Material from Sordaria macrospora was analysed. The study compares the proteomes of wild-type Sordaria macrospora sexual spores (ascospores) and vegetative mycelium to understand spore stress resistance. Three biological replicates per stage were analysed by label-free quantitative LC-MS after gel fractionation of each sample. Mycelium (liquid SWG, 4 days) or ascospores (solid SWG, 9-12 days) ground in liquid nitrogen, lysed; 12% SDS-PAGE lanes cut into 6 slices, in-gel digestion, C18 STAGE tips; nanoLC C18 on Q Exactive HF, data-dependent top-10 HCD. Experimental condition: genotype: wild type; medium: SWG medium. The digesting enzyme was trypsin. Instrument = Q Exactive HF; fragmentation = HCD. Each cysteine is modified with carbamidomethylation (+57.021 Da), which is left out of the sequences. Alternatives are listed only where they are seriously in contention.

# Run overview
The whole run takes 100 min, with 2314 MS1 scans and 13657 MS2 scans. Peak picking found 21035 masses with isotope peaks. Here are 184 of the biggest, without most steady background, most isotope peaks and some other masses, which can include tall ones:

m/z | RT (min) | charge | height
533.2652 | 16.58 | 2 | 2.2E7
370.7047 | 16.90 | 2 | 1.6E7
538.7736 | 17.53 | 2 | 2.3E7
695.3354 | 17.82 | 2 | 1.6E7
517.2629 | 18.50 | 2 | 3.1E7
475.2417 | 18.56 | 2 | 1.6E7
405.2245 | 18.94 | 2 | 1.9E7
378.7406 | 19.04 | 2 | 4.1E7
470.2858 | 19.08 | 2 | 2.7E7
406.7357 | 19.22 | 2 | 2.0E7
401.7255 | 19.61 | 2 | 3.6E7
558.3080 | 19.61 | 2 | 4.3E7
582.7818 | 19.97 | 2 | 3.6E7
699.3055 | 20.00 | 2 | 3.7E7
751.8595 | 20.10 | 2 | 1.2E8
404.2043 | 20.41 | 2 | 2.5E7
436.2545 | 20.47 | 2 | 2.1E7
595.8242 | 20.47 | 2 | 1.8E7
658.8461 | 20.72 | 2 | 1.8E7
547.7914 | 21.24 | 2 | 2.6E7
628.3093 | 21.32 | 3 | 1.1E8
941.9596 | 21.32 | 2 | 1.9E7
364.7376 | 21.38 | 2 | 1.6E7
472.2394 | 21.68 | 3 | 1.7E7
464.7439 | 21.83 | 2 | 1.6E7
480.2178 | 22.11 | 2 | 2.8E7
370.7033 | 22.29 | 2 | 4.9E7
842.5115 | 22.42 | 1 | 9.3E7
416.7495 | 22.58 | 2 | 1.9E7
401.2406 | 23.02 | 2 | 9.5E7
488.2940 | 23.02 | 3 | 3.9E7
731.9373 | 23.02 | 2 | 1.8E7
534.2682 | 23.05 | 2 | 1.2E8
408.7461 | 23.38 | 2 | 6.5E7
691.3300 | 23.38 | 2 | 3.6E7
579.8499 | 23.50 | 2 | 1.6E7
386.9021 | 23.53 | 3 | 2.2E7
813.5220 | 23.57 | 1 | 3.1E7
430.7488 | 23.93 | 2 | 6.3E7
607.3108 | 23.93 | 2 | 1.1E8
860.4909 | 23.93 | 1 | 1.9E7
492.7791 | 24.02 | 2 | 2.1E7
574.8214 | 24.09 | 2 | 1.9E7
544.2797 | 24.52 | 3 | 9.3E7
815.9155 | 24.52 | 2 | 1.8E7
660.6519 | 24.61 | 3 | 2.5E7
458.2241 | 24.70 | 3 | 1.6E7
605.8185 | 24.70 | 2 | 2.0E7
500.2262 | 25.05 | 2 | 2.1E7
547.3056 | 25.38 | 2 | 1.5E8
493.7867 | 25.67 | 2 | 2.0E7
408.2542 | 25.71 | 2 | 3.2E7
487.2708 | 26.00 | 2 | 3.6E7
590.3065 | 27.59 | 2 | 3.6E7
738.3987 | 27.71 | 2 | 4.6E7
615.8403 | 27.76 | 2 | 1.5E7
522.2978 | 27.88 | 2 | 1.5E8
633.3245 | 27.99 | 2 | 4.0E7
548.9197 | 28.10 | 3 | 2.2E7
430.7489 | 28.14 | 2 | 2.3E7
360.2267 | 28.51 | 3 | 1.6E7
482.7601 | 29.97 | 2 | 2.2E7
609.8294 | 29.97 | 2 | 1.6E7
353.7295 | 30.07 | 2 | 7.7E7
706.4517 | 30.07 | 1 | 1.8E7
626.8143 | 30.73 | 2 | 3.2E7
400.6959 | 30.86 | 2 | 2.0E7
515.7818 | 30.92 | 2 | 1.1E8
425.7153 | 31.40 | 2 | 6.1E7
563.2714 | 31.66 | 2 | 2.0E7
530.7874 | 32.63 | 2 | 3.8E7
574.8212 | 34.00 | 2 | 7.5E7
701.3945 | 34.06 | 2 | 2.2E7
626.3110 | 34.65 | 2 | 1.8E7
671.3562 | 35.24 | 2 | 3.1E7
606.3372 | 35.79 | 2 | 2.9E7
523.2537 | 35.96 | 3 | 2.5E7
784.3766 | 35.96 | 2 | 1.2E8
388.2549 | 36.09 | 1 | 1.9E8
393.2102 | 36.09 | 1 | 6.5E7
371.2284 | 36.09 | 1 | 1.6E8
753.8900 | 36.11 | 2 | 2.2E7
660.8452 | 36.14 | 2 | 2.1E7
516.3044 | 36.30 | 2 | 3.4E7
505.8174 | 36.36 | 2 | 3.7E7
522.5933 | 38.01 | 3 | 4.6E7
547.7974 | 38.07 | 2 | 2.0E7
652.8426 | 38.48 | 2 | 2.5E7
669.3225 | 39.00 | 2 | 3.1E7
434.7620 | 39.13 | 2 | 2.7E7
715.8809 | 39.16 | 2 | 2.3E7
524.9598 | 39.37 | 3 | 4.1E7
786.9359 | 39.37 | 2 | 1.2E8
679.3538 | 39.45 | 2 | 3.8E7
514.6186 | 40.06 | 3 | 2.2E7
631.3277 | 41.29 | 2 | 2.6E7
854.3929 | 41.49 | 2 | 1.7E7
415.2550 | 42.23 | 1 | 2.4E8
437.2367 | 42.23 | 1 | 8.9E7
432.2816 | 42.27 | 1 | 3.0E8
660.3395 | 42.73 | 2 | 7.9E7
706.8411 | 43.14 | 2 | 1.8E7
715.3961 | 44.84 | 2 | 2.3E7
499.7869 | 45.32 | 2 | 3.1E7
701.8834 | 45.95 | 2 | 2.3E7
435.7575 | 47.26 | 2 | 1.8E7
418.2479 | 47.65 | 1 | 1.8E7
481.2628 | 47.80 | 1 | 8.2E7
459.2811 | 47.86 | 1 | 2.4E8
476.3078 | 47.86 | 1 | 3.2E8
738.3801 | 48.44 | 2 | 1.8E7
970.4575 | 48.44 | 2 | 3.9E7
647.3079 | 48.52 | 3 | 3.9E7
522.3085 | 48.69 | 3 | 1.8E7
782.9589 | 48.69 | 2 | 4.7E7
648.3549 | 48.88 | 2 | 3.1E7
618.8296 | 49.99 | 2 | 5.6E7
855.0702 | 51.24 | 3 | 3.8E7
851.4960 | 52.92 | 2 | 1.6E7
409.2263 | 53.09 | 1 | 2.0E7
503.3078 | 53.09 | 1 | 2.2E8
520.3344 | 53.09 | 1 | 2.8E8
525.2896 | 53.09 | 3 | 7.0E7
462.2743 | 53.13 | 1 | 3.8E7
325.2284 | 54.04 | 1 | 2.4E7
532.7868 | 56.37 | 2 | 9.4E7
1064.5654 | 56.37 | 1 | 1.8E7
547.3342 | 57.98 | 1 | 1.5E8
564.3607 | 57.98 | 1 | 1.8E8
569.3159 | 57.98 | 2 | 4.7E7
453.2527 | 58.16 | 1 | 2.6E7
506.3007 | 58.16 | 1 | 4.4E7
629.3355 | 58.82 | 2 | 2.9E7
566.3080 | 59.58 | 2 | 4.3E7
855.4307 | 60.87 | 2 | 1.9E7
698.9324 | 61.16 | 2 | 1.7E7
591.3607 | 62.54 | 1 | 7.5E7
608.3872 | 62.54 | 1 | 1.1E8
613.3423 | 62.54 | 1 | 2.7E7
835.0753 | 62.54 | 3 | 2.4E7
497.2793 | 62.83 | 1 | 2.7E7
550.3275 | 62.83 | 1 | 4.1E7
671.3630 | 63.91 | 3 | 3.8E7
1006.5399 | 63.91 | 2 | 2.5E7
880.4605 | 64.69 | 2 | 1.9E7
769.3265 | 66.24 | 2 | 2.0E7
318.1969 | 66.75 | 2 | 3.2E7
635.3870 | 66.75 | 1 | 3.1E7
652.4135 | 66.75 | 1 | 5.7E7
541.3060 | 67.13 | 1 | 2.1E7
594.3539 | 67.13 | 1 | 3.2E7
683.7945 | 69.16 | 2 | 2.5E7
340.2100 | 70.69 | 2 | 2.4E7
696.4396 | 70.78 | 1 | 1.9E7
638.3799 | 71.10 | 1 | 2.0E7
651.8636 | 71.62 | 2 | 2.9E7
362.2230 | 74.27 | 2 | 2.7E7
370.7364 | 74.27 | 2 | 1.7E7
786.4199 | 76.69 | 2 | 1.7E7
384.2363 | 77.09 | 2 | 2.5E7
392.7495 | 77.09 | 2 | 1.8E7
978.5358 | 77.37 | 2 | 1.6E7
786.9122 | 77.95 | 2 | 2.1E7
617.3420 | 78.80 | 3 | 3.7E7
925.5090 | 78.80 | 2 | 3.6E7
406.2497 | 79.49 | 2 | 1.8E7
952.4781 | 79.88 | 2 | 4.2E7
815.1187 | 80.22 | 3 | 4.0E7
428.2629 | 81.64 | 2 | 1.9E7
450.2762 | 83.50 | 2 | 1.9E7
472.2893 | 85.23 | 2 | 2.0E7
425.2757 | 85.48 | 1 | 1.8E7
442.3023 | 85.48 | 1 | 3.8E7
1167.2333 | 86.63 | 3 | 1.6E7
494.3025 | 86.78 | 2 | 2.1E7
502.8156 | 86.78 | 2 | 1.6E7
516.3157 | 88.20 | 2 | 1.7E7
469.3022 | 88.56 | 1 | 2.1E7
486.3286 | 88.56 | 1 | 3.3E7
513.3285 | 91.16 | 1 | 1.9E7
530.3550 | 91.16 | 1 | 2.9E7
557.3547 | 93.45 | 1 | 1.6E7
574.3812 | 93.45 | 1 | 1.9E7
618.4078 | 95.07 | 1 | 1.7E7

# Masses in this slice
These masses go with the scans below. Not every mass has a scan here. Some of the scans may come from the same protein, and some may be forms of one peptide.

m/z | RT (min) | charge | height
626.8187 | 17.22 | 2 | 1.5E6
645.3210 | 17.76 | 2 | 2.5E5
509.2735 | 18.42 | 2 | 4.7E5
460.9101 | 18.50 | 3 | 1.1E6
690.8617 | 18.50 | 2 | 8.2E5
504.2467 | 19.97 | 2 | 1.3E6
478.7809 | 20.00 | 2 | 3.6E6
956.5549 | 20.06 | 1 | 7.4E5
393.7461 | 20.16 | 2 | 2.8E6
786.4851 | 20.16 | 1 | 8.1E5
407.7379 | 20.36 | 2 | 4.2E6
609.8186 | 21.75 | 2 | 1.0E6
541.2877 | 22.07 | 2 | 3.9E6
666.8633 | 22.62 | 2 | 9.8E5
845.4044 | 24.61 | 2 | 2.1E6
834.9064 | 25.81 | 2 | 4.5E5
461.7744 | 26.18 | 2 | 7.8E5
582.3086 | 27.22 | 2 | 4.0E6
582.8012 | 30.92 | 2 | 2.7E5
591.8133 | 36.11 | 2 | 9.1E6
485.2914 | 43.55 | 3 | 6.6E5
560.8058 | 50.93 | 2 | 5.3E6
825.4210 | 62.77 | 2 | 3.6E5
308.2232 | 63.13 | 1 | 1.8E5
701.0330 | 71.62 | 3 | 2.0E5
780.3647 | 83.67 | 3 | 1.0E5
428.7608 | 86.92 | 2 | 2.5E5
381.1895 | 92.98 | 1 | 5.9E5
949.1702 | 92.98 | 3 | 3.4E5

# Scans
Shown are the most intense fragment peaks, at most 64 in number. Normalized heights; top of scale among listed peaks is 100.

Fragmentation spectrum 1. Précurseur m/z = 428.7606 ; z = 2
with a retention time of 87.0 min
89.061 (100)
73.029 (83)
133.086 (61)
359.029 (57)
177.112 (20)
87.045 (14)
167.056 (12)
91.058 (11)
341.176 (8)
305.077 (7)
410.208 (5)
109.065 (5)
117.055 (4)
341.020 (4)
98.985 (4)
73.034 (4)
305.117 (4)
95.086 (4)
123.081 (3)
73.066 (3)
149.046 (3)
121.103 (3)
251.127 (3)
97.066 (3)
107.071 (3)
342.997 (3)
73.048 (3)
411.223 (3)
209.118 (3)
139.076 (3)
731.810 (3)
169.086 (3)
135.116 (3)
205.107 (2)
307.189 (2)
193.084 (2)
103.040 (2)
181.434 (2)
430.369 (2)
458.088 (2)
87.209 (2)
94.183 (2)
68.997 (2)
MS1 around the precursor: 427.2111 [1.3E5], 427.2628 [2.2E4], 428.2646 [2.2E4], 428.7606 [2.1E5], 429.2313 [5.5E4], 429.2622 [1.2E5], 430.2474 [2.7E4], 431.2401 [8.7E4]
Peak assignments: -
First choice: unknown

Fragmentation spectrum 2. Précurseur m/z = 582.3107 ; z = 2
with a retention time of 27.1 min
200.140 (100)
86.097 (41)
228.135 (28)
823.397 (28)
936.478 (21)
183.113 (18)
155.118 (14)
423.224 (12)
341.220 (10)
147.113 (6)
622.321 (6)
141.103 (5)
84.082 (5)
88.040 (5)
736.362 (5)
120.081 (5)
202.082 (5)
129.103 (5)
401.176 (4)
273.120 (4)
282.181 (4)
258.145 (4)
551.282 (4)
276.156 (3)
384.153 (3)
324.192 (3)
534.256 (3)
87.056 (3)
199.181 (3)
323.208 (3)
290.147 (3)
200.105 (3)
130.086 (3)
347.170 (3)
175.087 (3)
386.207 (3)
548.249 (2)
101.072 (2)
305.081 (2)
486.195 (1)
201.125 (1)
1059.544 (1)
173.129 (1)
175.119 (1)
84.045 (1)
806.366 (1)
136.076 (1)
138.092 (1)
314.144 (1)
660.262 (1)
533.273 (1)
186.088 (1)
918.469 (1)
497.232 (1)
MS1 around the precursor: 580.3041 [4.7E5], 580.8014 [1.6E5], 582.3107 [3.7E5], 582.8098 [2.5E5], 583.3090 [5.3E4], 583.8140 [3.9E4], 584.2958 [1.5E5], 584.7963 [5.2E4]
Peak assignments: 147.11: y1+ +K; 276.16: y2+ +E; 423.22: y3+ +F; 551.28: y4+ +Q; 622.32: y5+ +A; 736.36: y6+ +N; 823.40: y7+ +S; 936.48: y8+ +I; 228.14: b2+ +NL; 341.22: b3+ +I; 129.10: y1-H2O+; 130.09: y1-NH3+; 258.15: y2-H2O+; 533.27: y4-H2O+; 534.26: y4-NH3+; 806.37: y7-NH3+; 918.47: y8-H2O+; 323.21: b3-H2O+; 324.19: b3-NH3+; 87.06: a1+; 200.14: a2+; 173.13: int(IS-CO); 183.11: int(IS-H2O); 186.09: int(NA); 200.11: int(AQ); 201.13: int(IS); 202.08: int(SN); 273.12: int(SNA); 314.14: int(NAQ); 347.17: int(AQF); 386.21: int(ISNA); 401.18: int(SNAQ); 84.05: imm E-H2O; 84.08: imm K-NH3; 86.10: imm L/I; 101.07: imm Q; 120.08: imm F
First choice: NLISNAQFEK
Confidence in the match: high
Alternatives: none in contention
From: 2-oxoglutarate reductase (SMACR_04507, A0A8S8ZX46)

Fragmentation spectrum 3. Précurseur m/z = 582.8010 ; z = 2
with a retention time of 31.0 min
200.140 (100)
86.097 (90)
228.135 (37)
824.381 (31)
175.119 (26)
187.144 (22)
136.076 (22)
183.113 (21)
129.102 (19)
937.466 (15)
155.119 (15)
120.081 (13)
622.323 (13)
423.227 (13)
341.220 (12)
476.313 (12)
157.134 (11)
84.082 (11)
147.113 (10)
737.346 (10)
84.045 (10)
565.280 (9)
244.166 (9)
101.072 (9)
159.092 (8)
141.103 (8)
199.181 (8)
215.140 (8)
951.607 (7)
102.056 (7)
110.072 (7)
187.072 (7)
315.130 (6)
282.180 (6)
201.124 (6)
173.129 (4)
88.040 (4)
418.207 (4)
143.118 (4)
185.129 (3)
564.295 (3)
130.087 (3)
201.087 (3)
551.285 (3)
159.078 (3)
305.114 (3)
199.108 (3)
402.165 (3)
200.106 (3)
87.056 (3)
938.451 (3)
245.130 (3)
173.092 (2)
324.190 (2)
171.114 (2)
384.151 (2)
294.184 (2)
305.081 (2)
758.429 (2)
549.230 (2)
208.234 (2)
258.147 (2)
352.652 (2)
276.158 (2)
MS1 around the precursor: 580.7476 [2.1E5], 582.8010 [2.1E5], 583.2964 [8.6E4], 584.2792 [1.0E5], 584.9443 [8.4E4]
Relative to scan 2, the neutral mass is about 0.98 Da heavier. Shared peaks include that scan's b2+, b3+, y1+, y2+, y3+, y4+ and y5+. Moved by the same mass: scan 2's y6+ to 737.35, y7+ to 824.38, y8+ to 937.47.
Peak assignments: 147.11: y1+ +K; 276.16: y2+ +E; 423.23: y3+ +F; 551.29: y4+ +Q; 622.32: y5+ +A; 737.35: y6+ +N[Deamidated]; 824.38: y7+ +S; 937.47: y8+ +I; 228.14: b2+ +NL; 341.22: b3+ +I; 129.10: y1-H2O+; 130.09: y1-NH3+; 258.15: y2-H2O+; 324.19: b3-NH3+; 87.06: a1+; 200.14: a2+; 159.08: int(N[Deamidated]A-CO); 173.13: int(IS-CO); 183.11: int(IS-H2O); 187.07: int(N[Deamidated]A); 200.11: int(AQ); 201.12: int(IS); 315.13: int(N[Deamidated]AQ); 402.17: int(SN[Deamidated]AQ); 84.05: imm E-H2O; 84.08: imm K-NH3; 86.10: imm L/I; 101.07: imm Q; 102.06: imm E; 120.08: imm F
First choice: NLISN[Deamidated]AQFEK
Confidence in the match: high
Alternatives: none in contention
From: 2-oxoglutarate reductase (SMACR_04507, A0A8S8ZX46)

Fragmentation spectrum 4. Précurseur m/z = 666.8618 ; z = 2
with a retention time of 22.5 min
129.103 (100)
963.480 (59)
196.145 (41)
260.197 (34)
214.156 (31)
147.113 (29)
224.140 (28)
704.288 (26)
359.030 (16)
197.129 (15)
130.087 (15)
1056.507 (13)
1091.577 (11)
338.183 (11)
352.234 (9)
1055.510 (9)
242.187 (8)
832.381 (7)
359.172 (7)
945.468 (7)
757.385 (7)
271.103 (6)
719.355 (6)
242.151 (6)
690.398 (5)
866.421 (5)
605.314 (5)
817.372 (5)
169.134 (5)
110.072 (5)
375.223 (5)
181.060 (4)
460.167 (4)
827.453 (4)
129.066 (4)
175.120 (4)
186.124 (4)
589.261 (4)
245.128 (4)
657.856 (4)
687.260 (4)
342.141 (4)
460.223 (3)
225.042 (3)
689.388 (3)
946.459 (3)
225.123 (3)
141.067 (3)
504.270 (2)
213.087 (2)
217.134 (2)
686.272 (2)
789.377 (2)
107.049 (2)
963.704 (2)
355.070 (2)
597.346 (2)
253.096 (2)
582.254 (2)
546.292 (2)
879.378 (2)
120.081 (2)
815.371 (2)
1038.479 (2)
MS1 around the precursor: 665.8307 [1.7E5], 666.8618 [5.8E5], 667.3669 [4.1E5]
Peak assignments: 147.11: y1+ +K; 260.20: y2+ +I; 375.22: y3+ +D; 504.27: y4+ +E; 605.31: y5+ +T; 719.36: y6+ +N; 866.42: y7+ +F; 963.48: y8+ +P; 1091.58: y9+ +K; 546.29: y9++; 242.15: b2+ +QL; 129.10: y1-H2O+; 130.09: y1-NH3+; 242.19: y2-H2O+; 945.47: y8-H2O+; 946.46: y8-NH3+; 224.14: b2-H2O+; 225.12: b2-NH3+; 352.23: b3-H2O+; 597.35: b5-NH3+; 1055.51: b9-H2O+; 1056.51: b9-NH3+; 214.16: a2+; 657.86: parent-H2O++; 217.13: int(PF-CO); 245.13: int(PF); 359.17: int(PFN); 460.17: int(NTED); 460.22: int(PFNT); 589.26: int(PFNTE); 704.29: int(PFNTED); 120.08: imm F
First choice: QLKPFNTEDIK
Confidence in the match: high
Alternatives: none in contention
From: 2-oxoglutarate reductase (SMACR_04507, A0A8S8ZX46)

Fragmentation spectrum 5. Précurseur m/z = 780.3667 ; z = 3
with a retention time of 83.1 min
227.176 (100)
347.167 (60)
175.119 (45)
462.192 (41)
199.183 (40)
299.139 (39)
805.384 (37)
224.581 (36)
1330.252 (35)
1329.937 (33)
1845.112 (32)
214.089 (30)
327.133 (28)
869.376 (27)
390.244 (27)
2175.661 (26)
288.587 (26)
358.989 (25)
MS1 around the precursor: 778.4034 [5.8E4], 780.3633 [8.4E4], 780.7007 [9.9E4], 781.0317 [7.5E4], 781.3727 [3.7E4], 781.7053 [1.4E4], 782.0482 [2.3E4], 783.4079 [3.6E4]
Peak assignments: 175.12: y1+ +R; 347.17: y3+ +GD; 462.19: y4+ +D; 869.38: y7+ +FM[Oxidation]L; 227.18: b2+ +LI; 390.24: b3+ +Y; 805.38: y7-CH4SO+; 199.18: a2+; 299.14: int(YY-CO); 327.13: int(YY)
First choice: LIYYWVDPDTGFFM[Oxidation]LDGDR
Confidence in the match: fairly high
Alternatives: none in contention
From: Phosphoacetylglucosamine mutase (SMACR_05188, A0A8S8ZSI7)

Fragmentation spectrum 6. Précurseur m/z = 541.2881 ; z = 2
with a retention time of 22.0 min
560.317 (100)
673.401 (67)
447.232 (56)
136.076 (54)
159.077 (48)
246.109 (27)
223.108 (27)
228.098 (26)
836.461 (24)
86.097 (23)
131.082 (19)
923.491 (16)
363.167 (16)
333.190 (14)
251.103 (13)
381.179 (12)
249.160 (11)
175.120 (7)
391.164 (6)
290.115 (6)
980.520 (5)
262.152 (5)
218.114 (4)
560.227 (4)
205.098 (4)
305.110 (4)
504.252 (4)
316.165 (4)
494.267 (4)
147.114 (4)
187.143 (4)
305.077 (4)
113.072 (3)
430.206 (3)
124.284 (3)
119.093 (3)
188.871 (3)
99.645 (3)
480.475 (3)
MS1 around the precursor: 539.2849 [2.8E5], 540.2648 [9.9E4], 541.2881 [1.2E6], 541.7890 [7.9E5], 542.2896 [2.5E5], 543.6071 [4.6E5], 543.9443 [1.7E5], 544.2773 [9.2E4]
Peak assignments: 175.12: y1+ +R; 262.15: y2+ +S; 333.19: y3+ +A; 447.23: y4+ +N; 560.32: y5+ +I; 673.40: y6+ +L; 836.46: y7+ +Y; 923.49: y8+ +S; 980.52: y9+ +G; 159.08: b2+ +TG; 246.11: b3+ +S; 316.17: y3-NH3+; 430.21: y4-NH3+; 228.10: b3-H2O+; 391.16: b4-H2O+; 504.25: b5-H2O+; 131.08: a2+; 218.11: a3+; 223.11: int(SY-CO); 251.10: int(SY); 86.10: imm L/I; 136.08: imm Y
First choice: TGSYLINASR
Confidence in the match: high
Alternatives: none in contention
From: 2-oxoglutarate reductase (SMACR_04507, A0A8S8ZX46)

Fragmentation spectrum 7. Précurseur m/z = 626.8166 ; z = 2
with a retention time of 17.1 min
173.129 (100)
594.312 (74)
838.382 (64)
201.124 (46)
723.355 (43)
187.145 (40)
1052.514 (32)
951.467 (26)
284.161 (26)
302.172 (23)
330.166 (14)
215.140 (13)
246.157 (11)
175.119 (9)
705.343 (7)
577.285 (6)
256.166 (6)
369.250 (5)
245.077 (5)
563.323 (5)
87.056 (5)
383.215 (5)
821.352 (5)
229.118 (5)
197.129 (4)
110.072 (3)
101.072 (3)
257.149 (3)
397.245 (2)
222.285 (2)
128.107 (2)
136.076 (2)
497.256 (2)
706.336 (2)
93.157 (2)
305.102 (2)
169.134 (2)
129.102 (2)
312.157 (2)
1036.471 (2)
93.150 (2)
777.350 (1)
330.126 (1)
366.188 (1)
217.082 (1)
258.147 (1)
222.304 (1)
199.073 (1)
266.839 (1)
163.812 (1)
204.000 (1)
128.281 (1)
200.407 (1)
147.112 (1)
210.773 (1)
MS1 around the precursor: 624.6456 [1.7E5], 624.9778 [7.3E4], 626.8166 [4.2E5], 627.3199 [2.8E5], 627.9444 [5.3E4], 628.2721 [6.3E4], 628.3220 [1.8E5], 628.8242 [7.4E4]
Peak assignments: 175.12: y1+ +R; 246.16: y2+ +A; 383.22: y3+ +H; 497.26: y4+ +N; 594.31: y5+ +P; 723.36: y6+ +E; 838.38: y7+ +D; 951.47: y8+ +L; 1052.51: y9+ +T; 201.12: b2+ +SL; 302.17: b3+ +T; 366.19: y3-NH3+; 577.29: y5-NH3+; 705.34: y6-H2O+; 821.35: y7-NH3+; 284.16: b3-H2O+; 397.25: b4-H2O+; 173.13: a2+; 187.15: int(LT-CO); 197.13: int(LT-H2O); 215.14: int(LT); 217.08: int(DE-CO); 229.12: int(LD); 245.08: int(DE); 312.16: int(TLD-H2O); 330.17: int(TLD); 87.06: imm N; 110.07: imm H
First choice: SLTLDEPNHAR
Confidence in the match: high
Alternatives: none in contention
From: 2-oxoglutarate reductase (SMACR_04507, A0A8S8ZX46)

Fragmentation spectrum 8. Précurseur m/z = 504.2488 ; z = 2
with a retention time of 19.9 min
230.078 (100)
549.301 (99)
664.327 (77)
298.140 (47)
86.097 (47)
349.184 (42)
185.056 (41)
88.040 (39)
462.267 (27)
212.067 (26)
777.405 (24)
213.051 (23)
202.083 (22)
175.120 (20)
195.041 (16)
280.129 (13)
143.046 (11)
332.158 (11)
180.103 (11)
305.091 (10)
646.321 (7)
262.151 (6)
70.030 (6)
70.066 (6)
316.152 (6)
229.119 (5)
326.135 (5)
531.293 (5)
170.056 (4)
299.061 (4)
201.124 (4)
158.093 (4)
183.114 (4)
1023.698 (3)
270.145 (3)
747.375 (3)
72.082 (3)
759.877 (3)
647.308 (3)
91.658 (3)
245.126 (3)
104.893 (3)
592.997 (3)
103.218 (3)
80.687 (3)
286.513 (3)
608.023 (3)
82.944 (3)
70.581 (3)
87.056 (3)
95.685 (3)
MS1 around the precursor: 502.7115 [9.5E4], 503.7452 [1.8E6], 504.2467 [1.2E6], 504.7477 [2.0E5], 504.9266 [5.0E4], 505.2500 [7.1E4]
Peak assignments: 175.12: y1+ +R; 262.15: y2+ +S; 349.18: y3+ +S; 462.27: y4+ +L; 549.30: y5+ +S; 664.33: y6+ +D; 777.41: y7+ +L; 230.08: b2+ +DN; 158.09: y1-NH3+; 245.13: y2-NH3+; 332.16: y3-NH3+; 531.29: y5-H2O+; 646.32: y6-H2O+; 212.07: b2-H2O+; 213.05: b2-NH3+; 326.14: b3-NH3+; 88.04: a1+; 202.08: a2+; 183.11: int(SL-H2O); 201.12: int(SL); 229.12: int(LD); 298.14: int(LDS-H2O); 316.15: int(LDS); 86.10: imm L/I; 87.06: imm N
First choice: DNLDSLSSR as its M+1 isotope
Confidence in the match: high
Alternatives: none in contention
From: 2-oxoglutarate reductase (SMACR_04507, A0A8S8ZX46)

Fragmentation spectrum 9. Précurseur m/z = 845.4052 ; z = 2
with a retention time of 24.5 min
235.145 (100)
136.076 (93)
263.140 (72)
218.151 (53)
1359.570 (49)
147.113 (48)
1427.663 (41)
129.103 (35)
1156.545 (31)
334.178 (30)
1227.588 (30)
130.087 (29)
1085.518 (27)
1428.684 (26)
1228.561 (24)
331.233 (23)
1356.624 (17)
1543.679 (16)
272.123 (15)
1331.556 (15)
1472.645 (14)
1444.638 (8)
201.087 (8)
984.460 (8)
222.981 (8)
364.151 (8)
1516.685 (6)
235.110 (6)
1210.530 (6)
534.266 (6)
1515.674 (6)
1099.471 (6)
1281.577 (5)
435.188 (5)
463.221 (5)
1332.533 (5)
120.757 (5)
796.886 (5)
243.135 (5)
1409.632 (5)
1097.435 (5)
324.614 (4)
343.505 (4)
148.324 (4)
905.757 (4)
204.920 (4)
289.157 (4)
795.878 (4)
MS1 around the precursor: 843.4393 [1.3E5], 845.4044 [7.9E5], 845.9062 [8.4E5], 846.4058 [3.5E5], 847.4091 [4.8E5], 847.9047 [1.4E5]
Peak assignments: 147.11: y1+ +K; 218.15: y2+ +A; 331.23: y3+ +L; 984.46: y9+; 1085.52: y10+ +T; 1156.55: y11+ +A; 1227.59: y12+ +A; 1356.62: y13+ +E; 1427.66: y14+ +A; 795.88: y15++ +Y; 263.14: b2+ +VY; 334.18: b3+ +A; 463.22: b4+ +E; 534.27: b5+ +A; 1359.57: b13+; 1472.65: b14+ +L; 1543.68: b15+ +A; 129.10: y1-H2O+; 130.09: y1-NH3+; 1409.63: y14-H2O+; 235.15: a2+; 201.09: int(AE); 235.11: int(YA); 243.14: int(EL); 272.12: int(AEA); 364.15: int(YAE); 435.19: int(YAEA); 136.08: imm Y
First choice: VYAEAATNSEATELAK with a sodium ion in place of a proton (+21.982 Da) (unlocalised)
Confidence in the match: fairly high
Alternatives: none in contention
From: Phosphoacetylglucosamine mutase (SMACR_05188, A0A8S8ZSI7)

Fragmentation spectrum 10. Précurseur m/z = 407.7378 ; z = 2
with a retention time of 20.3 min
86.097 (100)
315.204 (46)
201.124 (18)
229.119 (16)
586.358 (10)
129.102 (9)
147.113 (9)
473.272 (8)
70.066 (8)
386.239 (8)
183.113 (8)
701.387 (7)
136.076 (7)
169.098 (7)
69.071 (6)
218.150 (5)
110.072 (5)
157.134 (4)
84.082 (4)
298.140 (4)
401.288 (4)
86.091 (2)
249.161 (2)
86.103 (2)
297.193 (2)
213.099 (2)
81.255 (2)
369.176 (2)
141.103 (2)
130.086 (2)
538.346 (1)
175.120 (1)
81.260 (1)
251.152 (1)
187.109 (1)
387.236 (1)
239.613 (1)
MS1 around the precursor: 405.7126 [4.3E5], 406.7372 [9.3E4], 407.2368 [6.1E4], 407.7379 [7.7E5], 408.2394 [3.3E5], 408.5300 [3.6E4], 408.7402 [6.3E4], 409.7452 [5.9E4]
Peak assignments: 147.11: y1+ +K; 218.15: y2+ +A; 315.20: y3+ +P; 386.24: y4+ +A; 473.27: y5+ +S; 586.36: y6+ +L; 701.39: y7+ +D; 229.12: b2+ +ID; 129.10: y1-H2O+; 130.09: y1-NH3+; 297.19: y3-H2O+; 201.12: a2+; 141.10: int(AP-CO); 169.10: int(AP); 70.07: imm P; 84.08: imm K-NH3; 86.10: imm L/I
First choice: IDLSAPAK
Confidence in the match: high
Alternatives: none in contention
From: Phosphoacetylglucosamine mutase (SMACR_05188, A0A8S8ZSI7)

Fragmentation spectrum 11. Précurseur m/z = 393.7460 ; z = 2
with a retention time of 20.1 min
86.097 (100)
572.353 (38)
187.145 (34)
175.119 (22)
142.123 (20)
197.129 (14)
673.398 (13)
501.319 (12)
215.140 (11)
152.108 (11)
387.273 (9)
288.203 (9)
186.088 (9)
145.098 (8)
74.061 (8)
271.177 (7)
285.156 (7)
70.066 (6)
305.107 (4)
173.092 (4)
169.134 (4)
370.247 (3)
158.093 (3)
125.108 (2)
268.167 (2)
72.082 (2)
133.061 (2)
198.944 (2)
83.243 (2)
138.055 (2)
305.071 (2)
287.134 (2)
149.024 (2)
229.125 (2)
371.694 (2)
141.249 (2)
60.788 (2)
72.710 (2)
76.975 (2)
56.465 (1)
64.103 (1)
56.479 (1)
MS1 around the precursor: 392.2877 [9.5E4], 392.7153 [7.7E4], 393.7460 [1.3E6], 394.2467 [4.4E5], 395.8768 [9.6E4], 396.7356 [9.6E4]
Peak assignments: 175.12: y1+ +R; 288.20: y2+ +L; 387.27: y3+ +V; 501.32: y4+ +N; 572.35: y5+ +A; 673.40: y6+ +T; 215.14: b2+ +LT; 158.09: y1-NH3+; 271.18: y2-NH3+; 370.25: y3-NH3+; 197.13: b2-H2O+; 268.17: b3-H2O+; 187.15: a2+; 145.10: int(TA-CO); 173.09: int(TA); 186.09: int(AN); 285.16: int(ANV); 287.13: int(TAN); 72.08: imm V; 74.06: imm T; 86.10: imm L/I
First choice: LTANVLR
Confidence in the match: high
Alternatives: none in contention
From: 2-oxoglutarate reductase (SMACR_04507, A0A8S8ZX46)

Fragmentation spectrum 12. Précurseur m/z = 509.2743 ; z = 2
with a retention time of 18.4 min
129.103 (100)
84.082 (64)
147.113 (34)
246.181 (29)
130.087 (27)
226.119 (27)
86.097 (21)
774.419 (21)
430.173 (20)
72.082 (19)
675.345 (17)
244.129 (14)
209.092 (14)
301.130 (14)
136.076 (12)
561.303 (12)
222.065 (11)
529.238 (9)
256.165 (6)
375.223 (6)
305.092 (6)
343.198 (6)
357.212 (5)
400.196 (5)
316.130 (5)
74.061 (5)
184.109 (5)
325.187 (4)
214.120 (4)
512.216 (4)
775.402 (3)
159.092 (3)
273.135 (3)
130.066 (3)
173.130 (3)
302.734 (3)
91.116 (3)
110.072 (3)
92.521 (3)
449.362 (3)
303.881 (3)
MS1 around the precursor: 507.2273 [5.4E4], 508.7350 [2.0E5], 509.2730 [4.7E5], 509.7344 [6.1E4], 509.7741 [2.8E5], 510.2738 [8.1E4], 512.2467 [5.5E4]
Peak assignments: 147.11: y1+ +K; 246.18: y2+ +V; 375.22: y3+ +E; 561.30: y4+ +W; 675.35: y5+ +N; 774.42: y6+ +V; 244.13: b2+ +DK; 343.20: b3+ +V; 129.10: y1-H2O+; 130.09: y1-NH3+; 357.21: y3-H2O+; 226.12: b2-H2O+; 325.19: b3-H2O+; 214.12: int(VN); 273.14: int(NW-CO); 301.13: int(NW); 316.13: int(WE); 400.20: int(VNW); 430.17: int(NWE); 529.24: int(VNWE); 72.08: imm V; 84.08: imm K-NH3; 159.09: imm W
First choice: DKVNWEVK
Confidence in the match: high
Alternatives: none in contention
From: Phosphoacetylglucosamine mutase (SMACR_05188, A0A8S8ZSI7)

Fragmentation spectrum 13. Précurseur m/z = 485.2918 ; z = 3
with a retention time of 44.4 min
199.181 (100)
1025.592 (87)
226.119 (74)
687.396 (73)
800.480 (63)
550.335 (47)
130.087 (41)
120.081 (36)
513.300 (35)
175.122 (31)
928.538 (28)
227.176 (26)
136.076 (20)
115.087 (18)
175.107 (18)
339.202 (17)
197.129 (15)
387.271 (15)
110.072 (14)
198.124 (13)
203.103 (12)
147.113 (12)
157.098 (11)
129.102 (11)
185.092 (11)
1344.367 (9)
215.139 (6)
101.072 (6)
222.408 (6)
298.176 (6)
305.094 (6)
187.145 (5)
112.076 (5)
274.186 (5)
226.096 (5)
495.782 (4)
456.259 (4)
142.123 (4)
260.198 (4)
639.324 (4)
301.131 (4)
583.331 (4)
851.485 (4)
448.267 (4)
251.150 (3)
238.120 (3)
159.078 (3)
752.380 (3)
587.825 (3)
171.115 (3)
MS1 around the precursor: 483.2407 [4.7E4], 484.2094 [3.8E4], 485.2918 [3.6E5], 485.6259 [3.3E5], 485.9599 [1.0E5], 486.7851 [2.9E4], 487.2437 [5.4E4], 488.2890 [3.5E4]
Peak assignments: 175.12: y1+ +R; 274.19: y2+ +V; 387.27: y3+ +L; 550.34: y4+ +Y; 687.40: y5+ +H; 800.48: y6+ +L; 928.54: y7+ +Q; 1025.59: y8+ +P; 513.30: y8++; 227.18: b2+ +IL; 456.26: y7-NH3++; 199.18: a2+; 175.11: int(TT-CO); 185.09: int(TT-H2O); 187.15: int(LT-CO); 197.13: int(LT-H2O); 198.12: int(PQ-CO); 203.10: int(TT); 215.14: int(LT); 226.12: int(PQ); 251.15: int(LH); 301.13: int(HY); 339.20: int(PQL); 639.32: int(PQLHY); 101.07: imm Q; 110.07: imm H; 136.08: imm Y
First choice: ILTTPQLHYLVR
Confidence in the match: high
Alternatives: none in contention
From: Phosphoacetylglucosamine mutase (SMACR_05188, A0A8S8ZSI7)

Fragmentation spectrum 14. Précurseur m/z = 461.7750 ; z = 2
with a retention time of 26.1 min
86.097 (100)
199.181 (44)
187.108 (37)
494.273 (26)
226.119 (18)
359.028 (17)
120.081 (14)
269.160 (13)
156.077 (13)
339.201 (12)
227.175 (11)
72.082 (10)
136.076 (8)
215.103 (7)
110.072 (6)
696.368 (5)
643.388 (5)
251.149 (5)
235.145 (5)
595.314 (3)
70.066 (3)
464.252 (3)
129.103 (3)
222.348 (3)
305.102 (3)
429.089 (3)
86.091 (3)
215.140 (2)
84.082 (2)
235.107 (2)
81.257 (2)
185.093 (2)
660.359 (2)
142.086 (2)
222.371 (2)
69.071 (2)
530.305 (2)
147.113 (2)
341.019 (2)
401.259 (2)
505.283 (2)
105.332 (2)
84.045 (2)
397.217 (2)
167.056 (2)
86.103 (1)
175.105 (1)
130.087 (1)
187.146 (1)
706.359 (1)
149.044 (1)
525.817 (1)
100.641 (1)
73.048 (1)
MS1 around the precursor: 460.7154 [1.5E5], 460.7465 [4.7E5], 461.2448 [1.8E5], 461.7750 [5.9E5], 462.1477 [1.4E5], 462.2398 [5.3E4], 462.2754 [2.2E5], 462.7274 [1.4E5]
Relative to scan 13, the neutral mass is about 531.32 Da lighter. Recurring here: scan 13's b2+. Moved by the same mass: that scan's y5+ to 156.08 (y1+ here), y6+ to 269.16 (y2+ here), y7+ to 397.22 (y3+ here), y8+ to 494.27 (y4+ here).
Peak assignments: 156.08: y1+ +H; 269.16: y2+ +L; 397.22: y3+ +Q; 494.27: y4+ +P; 595.31: y5+ +T; 696.37: y6+ +T; 227.18: b2+ +IL; 251.15: y2-H2O+; 199.18: a2+; 215.14: int(LT); 226.12: int(PQ); 339.20: int(PQL); 70.07: imm P; 84.05: imm Q-NH3; 86.10: imm L/I; 110.07: imm H
First choice: ILTTPQLH
Confidence in the match: high
Alternatives: none in contention
From: Phosphoacetylglucosamine mutase (SMACR_05188, A0A8S8ZSI7)

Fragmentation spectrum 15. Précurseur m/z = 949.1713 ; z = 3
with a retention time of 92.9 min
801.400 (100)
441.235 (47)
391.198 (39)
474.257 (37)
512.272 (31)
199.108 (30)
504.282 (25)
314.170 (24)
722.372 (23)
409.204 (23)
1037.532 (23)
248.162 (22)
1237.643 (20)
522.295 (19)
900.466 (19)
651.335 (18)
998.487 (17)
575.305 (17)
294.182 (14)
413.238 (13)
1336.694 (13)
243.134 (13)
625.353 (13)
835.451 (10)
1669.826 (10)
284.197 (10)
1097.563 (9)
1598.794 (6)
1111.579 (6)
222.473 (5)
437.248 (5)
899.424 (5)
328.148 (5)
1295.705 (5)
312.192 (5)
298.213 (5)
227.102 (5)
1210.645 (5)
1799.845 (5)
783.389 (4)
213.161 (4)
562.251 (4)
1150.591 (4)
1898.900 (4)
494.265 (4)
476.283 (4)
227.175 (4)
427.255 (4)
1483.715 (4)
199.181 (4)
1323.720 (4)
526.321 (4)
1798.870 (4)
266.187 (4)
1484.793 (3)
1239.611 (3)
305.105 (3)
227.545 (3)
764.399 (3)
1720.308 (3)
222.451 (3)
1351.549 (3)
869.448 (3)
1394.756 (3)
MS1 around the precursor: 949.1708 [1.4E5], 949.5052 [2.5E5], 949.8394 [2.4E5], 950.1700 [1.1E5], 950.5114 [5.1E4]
Peak assignments: 248.16: y2+ +TK; 474.26: y4+ +PE; 575.31: y5+ +T; 801.40: y7+ +PE; 900.47: y8+ +V; 1037.53: y9+ +H; 1150.59: y10+ +L; 1237.64: y11+ +S; 1336.69: y12+ +V; 1598.79: y14+ +DF; 1669.83: y15+ +A; 1798.87: y16+ +E; 409.20: b4+; 522.30: b5+ +L; 651.34: b6+ +E; 722.37: b7+ +A; 835.45: b8+ +L; 783.39: y7-H2O+; 1210.65: y22-NH3++; 391.20: b4-H2O+; 504.28: b5-H2O+; 199.11: int(PT); 199.18: int(LL-CO); 213.16: int(LV); 227.10: int(PE); 227.18: int(LL); 243.13: int(LE); 294.18: int(PTL-H2O); 298.21: int(ALL); 312.19: int(PTL); 314.17: int(LEA); 328.15: int(PET); 413.24: int(LVEA); 427.26: int(LEAL); 437.25: int(VSLH); 441.24: int(PTLE); 512.27: int(PTLEA); 625.35: int(PTLEAL)
First choice: [Gln->pyro-Glu]-QVPTLEALLVEADFVSLHVPETPETK
Confidence in the match: high
Alternatives: none in contention
From: 2-oxoglutarate reductase (SMACR_04507, A0A8S8ZX46)

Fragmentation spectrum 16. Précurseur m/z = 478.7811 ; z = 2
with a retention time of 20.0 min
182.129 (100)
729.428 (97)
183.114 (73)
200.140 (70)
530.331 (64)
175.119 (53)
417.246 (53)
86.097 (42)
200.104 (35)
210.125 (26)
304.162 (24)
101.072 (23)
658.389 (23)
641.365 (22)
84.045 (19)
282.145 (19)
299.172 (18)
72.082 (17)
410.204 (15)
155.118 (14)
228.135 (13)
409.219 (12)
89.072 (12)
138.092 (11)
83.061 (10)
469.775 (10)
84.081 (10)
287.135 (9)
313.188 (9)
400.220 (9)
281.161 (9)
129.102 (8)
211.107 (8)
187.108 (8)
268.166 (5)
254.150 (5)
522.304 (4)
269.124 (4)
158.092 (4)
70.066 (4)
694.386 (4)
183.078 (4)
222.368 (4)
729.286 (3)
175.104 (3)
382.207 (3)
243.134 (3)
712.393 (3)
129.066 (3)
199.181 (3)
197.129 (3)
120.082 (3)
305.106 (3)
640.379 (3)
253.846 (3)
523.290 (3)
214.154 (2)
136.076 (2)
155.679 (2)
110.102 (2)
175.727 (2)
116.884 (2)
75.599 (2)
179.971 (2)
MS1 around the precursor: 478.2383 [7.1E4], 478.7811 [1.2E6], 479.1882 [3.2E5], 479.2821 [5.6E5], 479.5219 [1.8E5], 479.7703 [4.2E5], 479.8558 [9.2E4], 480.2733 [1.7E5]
Peak assignments: 175.12: y1+ +R; 304.16: y2+ +E; 417.25: y3+ +I; 530.33: y4+ +I; 658.39: y5+ +Q; 729.43: y6+ +A; 228.14: b2+ +QV; 299.17: b3+ +A; 158.09: y1-NH3+; 287.14: y2-NH3+; 400.22: y3-NH3+; 640.38: y5-H2O+; 641.37: y5-NH3+; 210.13: b2-H2O+; 211.11: b2-NH3+; 281.16: b3-H2O+; 282.15: b3-NH3+; 409.22: b4-H2O+; 410.20: b4-NH3+; 522.30: b5-H2O+; 523.29: b5-NH3+; 101.07: a1+; 200.14: a2+; 469.78: parent-H2O++; 200.10: int(AQ); 243.13: int(IE); 313.19: int(AQI); 72.08: imm V; 84.05: imm E-H2O; 86.10: imm L/I
First choice: QVAQIIER
Confidence in the match: high
Alternatives: none in contention
From: Phosphoacetylglucosamine mutase (SMACR_05188, A0A8S8ZSI7)

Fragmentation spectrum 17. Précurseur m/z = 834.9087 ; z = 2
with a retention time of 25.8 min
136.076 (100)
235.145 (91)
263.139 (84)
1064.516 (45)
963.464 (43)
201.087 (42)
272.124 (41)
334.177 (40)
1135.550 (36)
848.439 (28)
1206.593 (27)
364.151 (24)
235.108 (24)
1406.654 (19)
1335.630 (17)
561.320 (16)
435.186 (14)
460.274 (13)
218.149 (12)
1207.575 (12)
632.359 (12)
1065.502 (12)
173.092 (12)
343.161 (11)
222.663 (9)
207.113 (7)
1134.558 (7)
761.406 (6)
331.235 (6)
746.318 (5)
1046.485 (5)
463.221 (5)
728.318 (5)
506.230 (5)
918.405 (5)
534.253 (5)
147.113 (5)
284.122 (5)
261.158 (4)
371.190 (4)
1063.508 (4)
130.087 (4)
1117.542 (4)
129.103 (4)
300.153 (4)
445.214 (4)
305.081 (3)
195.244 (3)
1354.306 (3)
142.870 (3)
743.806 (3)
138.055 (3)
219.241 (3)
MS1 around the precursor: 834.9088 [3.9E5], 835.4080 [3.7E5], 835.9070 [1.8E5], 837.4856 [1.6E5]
Compared with scan 9, this peptide measures about 20.99 Da lighter. The peaks in common include that scan's b2+, b3+, b4+, b5+, y1+, y2+ and y3+. Moved by the same mass: scan 9's y9+ to 963.46, y10+ to 1064.52, y11+ to 1135.55, y12+ to 1206.59, y13+ to 1335.63.
Peak assignments: 147.11: y1+ +K; 218.15: y2+ +A; 331.24: y3+ +L; 460.27: y4+ +E; 561.32: y5+ +T; 632.36: y6+ +A; 761.41: y7+ +E; 848.44: y8+ +S; 963.46: y9+ +N[Deamidated]; 1064.52: y10+ +T; 1135.55: y11+ +A; 1206.59: y12+ +A; 1335.63: y13+ +E; 1406.65: y14+ +A; 263.14: b2+ +VY; 334.18: b3+ +A; 463.22: b4+ +E; 534.25: b5+ +A; 129.10: y1-H2O+; 130.09: y1-NH3+; 1046.49: y10-H2O+; 1117.54: y11-H2O+; 445.21: b4-H2O+; 235.15: a2+; 173.09: int(AT); 201.09: int(AE); 207.11: int(YA-CO); 235.11: int(YA); 272.12: int(AEA); 343.16: int(AEAA); 364.15: int(YAE); 435.19: int(YAEA); 136.08: imm Y
First choice: VYAEAATN[Deamidated]SEATELAK
Confidence in the match: high
Alternatives: none in contention
From: Phosphoacetylglucosamine mutase (SMACR_05188, A0A8S8ZSI7)

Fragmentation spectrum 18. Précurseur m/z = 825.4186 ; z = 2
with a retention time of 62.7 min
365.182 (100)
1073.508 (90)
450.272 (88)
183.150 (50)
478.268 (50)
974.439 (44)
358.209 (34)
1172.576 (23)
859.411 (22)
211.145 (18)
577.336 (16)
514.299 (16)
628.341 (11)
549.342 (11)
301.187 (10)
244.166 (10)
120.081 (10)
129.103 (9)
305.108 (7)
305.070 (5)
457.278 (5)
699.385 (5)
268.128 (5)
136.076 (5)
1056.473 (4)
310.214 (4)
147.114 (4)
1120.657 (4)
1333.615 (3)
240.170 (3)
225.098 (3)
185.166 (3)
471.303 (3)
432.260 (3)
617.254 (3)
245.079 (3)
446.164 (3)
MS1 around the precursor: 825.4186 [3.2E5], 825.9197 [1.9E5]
Peak assignments: 147.11: y1+ +K; 244.17: y2+ +P; 301.19: y3+ +G; 358.21: y4+ +G; 457.28: y5+ +V; 514.30: y6+ +G; 628.34: y7+ +N; 699.39: y8+ +A; 859.41: y9+ +C; 974.44: y10+ +D; 1073.51: y11+ +V; 1172.58: y12+ +V; 268.13: b3+ +IN[Ammonia-loss]G; 365.18: b4+ +P; 478.27: b5+ +L; 577.34: b6+ +V; 129.10: y1-H2O+; 1056.47: y11-NH3+; 450.27: a5+; 549.34: a6+; 183.15: int(PL-CO); 211.15: int(PL); 310.21: int(PLV)
First choice: IN[Ammonia-loss]GPLVVDCANGVGGPK
Confidence in the match: medium
Alternatives: none in contention
From: Phosphoacetylglucosamine mutase (SMACR_05188, A0A8S8ZSI7), if the peptide is right

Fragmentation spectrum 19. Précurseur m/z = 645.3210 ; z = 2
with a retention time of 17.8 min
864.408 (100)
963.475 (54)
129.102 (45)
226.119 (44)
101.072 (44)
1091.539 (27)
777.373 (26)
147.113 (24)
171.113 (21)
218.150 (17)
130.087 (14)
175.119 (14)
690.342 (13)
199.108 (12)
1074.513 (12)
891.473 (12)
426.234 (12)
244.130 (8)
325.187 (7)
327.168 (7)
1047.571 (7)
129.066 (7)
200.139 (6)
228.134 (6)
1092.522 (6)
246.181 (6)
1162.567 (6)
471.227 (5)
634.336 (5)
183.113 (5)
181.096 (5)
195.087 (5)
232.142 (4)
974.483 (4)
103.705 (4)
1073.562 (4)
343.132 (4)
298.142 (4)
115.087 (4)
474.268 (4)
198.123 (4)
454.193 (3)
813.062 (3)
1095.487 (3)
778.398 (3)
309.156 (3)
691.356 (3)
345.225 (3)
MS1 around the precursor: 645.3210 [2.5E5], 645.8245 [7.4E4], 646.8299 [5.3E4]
Peak assignments: 175.12: y1+ +R; 232.14: y2+ +G; 345.23: y3+ +I; 474.27: y4+ +E; 690.34: y6+ +SE; 777.37: y7+ +S; 864.41: y8+ +S; 963.48: y9+ +V; 1091.54: y10+ +Q; 199.11: b2+ +TP; 327.17: b3+ +Q; 426.23: b4+ +V; 1074.51: y10-NH3+; 181.10: b2-H2O+; 309.16: b3-H2O+; 171.11: a2+; 198.12: int(PQ-CO); 200.14: int(QV-CO); 226.12: int(PQ); 228.13: int(QV); 325.19: int(PQV); 101.07: imm Q
First choice: TPQVSSSEEIGR
Confidence in the match: high
Alternatives: none in contention
From: Folic acid synthesis protein FOL1 (SMACR_01662, A0A8S9A6Y9)

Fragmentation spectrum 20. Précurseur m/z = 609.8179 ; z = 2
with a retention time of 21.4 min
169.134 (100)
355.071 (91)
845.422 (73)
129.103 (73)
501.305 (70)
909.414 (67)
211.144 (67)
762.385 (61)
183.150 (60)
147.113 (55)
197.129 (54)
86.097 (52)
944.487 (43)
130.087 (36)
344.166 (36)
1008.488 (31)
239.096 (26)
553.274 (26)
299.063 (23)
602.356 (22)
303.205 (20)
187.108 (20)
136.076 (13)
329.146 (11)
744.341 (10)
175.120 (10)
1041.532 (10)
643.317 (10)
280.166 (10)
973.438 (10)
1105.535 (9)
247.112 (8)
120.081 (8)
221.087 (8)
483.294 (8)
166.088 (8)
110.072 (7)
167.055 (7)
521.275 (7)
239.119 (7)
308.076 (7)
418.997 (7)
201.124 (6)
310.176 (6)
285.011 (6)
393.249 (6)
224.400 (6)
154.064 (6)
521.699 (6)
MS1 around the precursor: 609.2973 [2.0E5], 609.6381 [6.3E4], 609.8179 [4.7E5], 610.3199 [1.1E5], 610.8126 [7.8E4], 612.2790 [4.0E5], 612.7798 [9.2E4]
Peak assignments: 147.11: y1+ +K; 303.21: y3+ +GV; 501.31: y5+ +PT; 602.36: y6+ +T; 762.39: y7+ +C; 909.41: y8+ +M[Oxidation]; 1008.49: y9+ +V; 1105.54: y10+ +P; 553.27: y10++; 211.14: b2+ +LP; 973.44: b9+; 129.10: y1-H2O+; 130.09: y1-NH3+; 483.29: y5-H2O+; 845.42: y8-CH4SO+; 944.49: y9-CH4SO+; 521.28: y10-CH4SO++; 393.25: b4-CH4SO+; 183.15: a2+; 169.13: int(PV-CO); 197.13: int(PV); 247.11: int(VM[Oxidation]); 308.08: int(M[Oxidation]C); 344.17: int(PVM[Oxidation]); 86.10: imm L/I
First choice: LPVM[Oxidation]CTPTGVK
Confidence in the match: high
Alternatives: none in contention
From: Phosphoacetylglucosamine mutase (SMACR_05188, A0A8S8ZSI7)

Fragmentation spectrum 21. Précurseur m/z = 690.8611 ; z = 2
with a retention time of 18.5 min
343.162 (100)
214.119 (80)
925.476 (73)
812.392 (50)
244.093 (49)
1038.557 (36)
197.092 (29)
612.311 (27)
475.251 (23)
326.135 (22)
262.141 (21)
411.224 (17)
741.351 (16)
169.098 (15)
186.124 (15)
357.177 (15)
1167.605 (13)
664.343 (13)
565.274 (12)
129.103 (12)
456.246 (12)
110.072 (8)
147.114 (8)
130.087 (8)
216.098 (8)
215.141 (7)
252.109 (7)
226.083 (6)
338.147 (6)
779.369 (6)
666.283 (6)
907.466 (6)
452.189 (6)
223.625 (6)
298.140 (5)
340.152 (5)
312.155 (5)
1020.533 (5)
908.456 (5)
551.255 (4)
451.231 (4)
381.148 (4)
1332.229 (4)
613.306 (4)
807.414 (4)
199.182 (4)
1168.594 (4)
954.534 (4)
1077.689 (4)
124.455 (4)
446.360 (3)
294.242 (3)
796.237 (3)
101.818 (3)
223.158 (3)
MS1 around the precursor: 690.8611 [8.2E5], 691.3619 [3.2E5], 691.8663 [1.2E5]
Peak assignments: 147.11: y1+ +K; 262.14: y2+ +D; 475.25: y4+ +NV; 612.31: y5+ +H; 741.35: y6+ +E; 812.39: y7+ +A; 925.48: y8+ +L; 1038.56: y9+ +I; 1167.61: y10+ +E; 214.12: b2+ +VN; 343.16: b3+ +E; 456.25: b4+ +I; 129.10: y1-H2O+; 130.09: y1-NH3+; 907.47: y8-H2O+; 908.46: y8-NH3+; 197.09: b2-NH3+; 326.14: b3-NH3+; 186.12: a2+; 216.10: int(NE-CO); 226.08: int(NE-H2O); 244.09: int(NE); 252.11: int(HN); 338.15: int(AEH); 357.18: int(NEI); 451.23: int(LAEH); 452.19: int(AEHN); 110.07: imm H
First choice: VNEILAEHNVDK
Confidence in the match: high
Alternatives: none in contention
From: 2-oxoglutarate reductase (SMACR_04507, A0A8S8ZX46)

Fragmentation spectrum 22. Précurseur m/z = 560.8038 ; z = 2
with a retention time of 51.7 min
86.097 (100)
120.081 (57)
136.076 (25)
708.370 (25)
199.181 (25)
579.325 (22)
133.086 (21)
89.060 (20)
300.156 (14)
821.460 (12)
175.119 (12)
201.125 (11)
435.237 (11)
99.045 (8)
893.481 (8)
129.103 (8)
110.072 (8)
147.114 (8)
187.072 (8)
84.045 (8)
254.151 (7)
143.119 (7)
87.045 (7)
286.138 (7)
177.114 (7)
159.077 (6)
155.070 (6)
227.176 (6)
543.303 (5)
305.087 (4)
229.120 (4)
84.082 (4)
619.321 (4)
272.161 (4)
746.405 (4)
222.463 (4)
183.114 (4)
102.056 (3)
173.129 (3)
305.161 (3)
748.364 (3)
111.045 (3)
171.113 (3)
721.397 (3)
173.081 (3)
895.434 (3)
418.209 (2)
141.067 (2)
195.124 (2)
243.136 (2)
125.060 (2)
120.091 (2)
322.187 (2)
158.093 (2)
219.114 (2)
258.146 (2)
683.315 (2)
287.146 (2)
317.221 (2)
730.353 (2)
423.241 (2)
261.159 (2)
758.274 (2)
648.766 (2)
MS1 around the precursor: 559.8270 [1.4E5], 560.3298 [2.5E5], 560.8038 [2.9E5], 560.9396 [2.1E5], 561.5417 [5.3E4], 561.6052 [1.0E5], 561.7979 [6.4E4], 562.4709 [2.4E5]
Peak assignments: 175.12: y1+ +R; 322.19: y2+ +F; 423.24: y3+ +T; 579.33: y5+ +GV; 708.37: y6+ +E; 821.46: y7+ +L; 187.07: b2+ +AD; 300.16: b3+ +L; 158.09: y1-NH3+; 305.16: y2-NH3+; 159.08: a2+; 272.16: a3+; 173.13: int(VT-CO); 183.11: int(VT-H2O); 199.18: int(LL-CO); 201.13: int(VT); 227.18: int(LL); 229.12: int(DL); 243.14: int(LE); 258.15: int(GVT); 286.14: int(EGV); 84.05: imm E-H2O; 86.10: imm L/I; 102.06: imm E; 120.08: imm F
First choice: ADLLEGVTFR
Confidence in the match: high
Alternatives: none in contention
From: Phosphoacetylglucosamine mutase (SMACR_05188, A0A8S8ZSI7)

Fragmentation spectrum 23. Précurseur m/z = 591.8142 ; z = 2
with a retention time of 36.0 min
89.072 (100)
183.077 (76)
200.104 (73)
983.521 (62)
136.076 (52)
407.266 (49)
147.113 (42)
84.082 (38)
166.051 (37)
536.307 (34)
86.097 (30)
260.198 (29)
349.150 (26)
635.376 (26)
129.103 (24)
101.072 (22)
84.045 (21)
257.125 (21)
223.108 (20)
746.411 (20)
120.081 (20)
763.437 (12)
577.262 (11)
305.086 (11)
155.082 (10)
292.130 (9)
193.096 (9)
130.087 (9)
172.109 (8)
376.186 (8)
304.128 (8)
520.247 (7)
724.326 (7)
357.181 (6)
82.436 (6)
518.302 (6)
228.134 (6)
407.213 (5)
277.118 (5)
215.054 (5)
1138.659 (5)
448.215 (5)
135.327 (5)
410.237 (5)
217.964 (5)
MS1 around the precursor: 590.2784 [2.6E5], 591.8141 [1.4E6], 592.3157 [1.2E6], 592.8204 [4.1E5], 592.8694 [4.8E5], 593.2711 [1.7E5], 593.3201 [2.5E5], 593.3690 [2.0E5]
Peak assignments: 147.11: y1+ +K; 260.20: y2+ +L; 407.27: y3+ +F; 536.31: y4+ +E; 635.38: y5+ +V; 763.44: y6+ +Q; 983.52: y8+ +GY; 200.10: b2+ +AQ; 257.13: b3+ +G; 129.10: y1-H2O+; 130.09: y1-NH3+; 518.30: y4-H2O+; 746.41: y6-NH3+; 183.08: b2-NH3+; 172.11: a2+; 228.13: int(QV); 277.12: int(EF); 292.13: int(YQ); 349.15: int(QGY); 376.19: int(VEF); 84.05: imm E-H2O; 84.08: imm K-NH3; 86.10: imm L/I; 101.07: imm Q; 120.08: imm F; 136.08: imm Y
First choice: AQGYQVEFLK
Confidence in the match: high
Alternatives: none in contention
From: 2-oxoglutarate reductase (SMACR_04507, A0A8S8ZX46)

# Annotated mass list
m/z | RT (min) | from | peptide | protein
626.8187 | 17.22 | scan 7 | SLTLDEPNHAR | 2-oxoglutarate reductase (A0A8S8ZX46)
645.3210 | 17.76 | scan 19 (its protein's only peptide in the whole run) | TPQVSSSEEIGR | Folic acid synthesis protein FOL1 (A0A8S9A6Y9) (rests on one peptide)
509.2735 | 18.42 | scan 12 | DKVNWEVK | Phosphoacetylglucosamine mutase (A0A8S8ZSI7)
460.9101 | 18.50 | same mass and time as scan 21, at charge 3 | VNEILAEHNVDK | 2-oxoglutarate reductase (A0A8S8ZX46)
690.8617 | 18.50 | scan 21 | VNEILAEHNVDK | 2-oxoglutarate reductase (A0A8S8ZX46)
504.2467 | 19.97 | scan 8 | DNLDSLSSR as its M+1 isotope | 2-oxoglutarate reductase (A0A8S8ZX46)
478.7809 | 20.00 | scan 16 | QVAQIIER | Phosphoacetylglucosamine mutase (A0A8S8ZSI7)
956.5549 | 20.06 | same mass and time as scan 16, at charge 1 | QVAQIIER | Phosphoacetylglucosamine mutase (A0A8S8ZSI7)
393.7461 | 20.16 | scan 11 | LTANVLR | 2-oxoglutarate reductase (A0A8S8ZX46)
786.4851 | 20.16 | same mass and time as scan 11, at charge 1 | LTANVLR | 2-oxoglutarate reductase (A0A8S8ZX46)
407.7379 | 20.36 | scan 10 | IDLSAPAK | Phosphoacetylglucosamine mutase (A0A8S8ZSI7)
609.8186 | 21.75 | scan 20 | LPVM[Oxidation]CTPTGVK | Phosphoacetylglucosamine mutase (A0A8S8ZSI7)
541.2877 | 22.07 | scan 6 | TGSYLINASR | 2-oxoglutarate reductase (A0A8S8ZX46)
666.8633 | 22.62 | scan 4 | QLKPFNTEDIK | 2-oxoglutarate reductase (A0A8S8ZX46)
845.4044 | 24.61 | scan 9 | VYAEAATNSEATELAK with a sodium ion in place of a proton (+21.982 Da) (unlocalised) | Phosphoacetylglucosamine mutase (A0A8S8ZSI7)
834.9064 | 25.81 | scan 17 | VYAEAATN[Deamidated]SEATELAK | Phosphoacetylglucosamine mutase (A0A8S8ZSI7)
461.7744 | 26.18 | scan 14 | ILTTPQLH | Phosphoacetylglucosamine mutase (A0A8S8ZSI7)
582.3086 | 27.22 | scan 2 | NLISNAQFEK | 2-oxoglutarate reductase (A0A8S8ZX46)
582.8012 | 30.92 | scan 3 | NLISN[Deamidated]AQFEK | 2-oxoglutarate reductase (A0A8S8ZX46)
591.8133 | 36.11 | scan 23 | AQGYQVEFLK | 2-oxoglutarate reductase (A0A8S8ZX46)
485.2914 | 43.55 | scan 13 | ILTTPQLHYLVR | Phosphoacetylglucosamine mutase (A0A8S8ZSI7)
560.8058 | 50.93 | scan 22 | ADLLEGVTFR | Phosphoacetylglucosamine mutase (A0A8S8ZSI7)
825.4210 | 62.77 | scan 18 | IN[Ammonia-loss]GPLVVDCANGVGGPK (uncertain) | Phosphoacetylglucosamine mutase (A0A8S8ZSI7), if the peptide is right
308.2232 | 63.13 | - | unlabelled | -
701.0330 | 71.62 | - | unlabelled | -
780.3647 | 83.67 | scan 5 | LIYYWVDPDTGFFM[Oxidation]LDGDR | Phosphoacetylglucosamine mutase (A0A8S8ZSI7)
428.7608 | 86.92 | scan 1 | unlabelled | -
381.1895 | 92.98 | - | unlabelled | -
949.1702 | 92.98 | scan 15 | [Gln->pyro-Glu]-QVPTLEALLVEADFVSLHVPETPETK | 2-oxoglutarate reductase (A0A8S8ZX46)

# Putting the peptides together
- Scans 2, 3, 4, 6, 7, 8, 11, 15, 21 and 23: 9 peptides of 2-oxoglutarate reductase (SMACR_04507, A0A8S8ZX46). These scans cover residues 48-58, 75-84, 110-116, 238-273, 276-285, 386-396, 411-422 and 451-459 of its 466 residues.
- Scans 5, 9, 10, 12, 13, 14, 16, 17, 20 and 22: 9 peptides of Phosphoacetylglucosamine mutase (SMACR_05188, A0A8S8ZSI7). These scans cover residues 37-46, 122-129, 163-174, 237-244, 293-311, 357-367 and 518-541 of its 547 residues. Scan 18 may belong here too.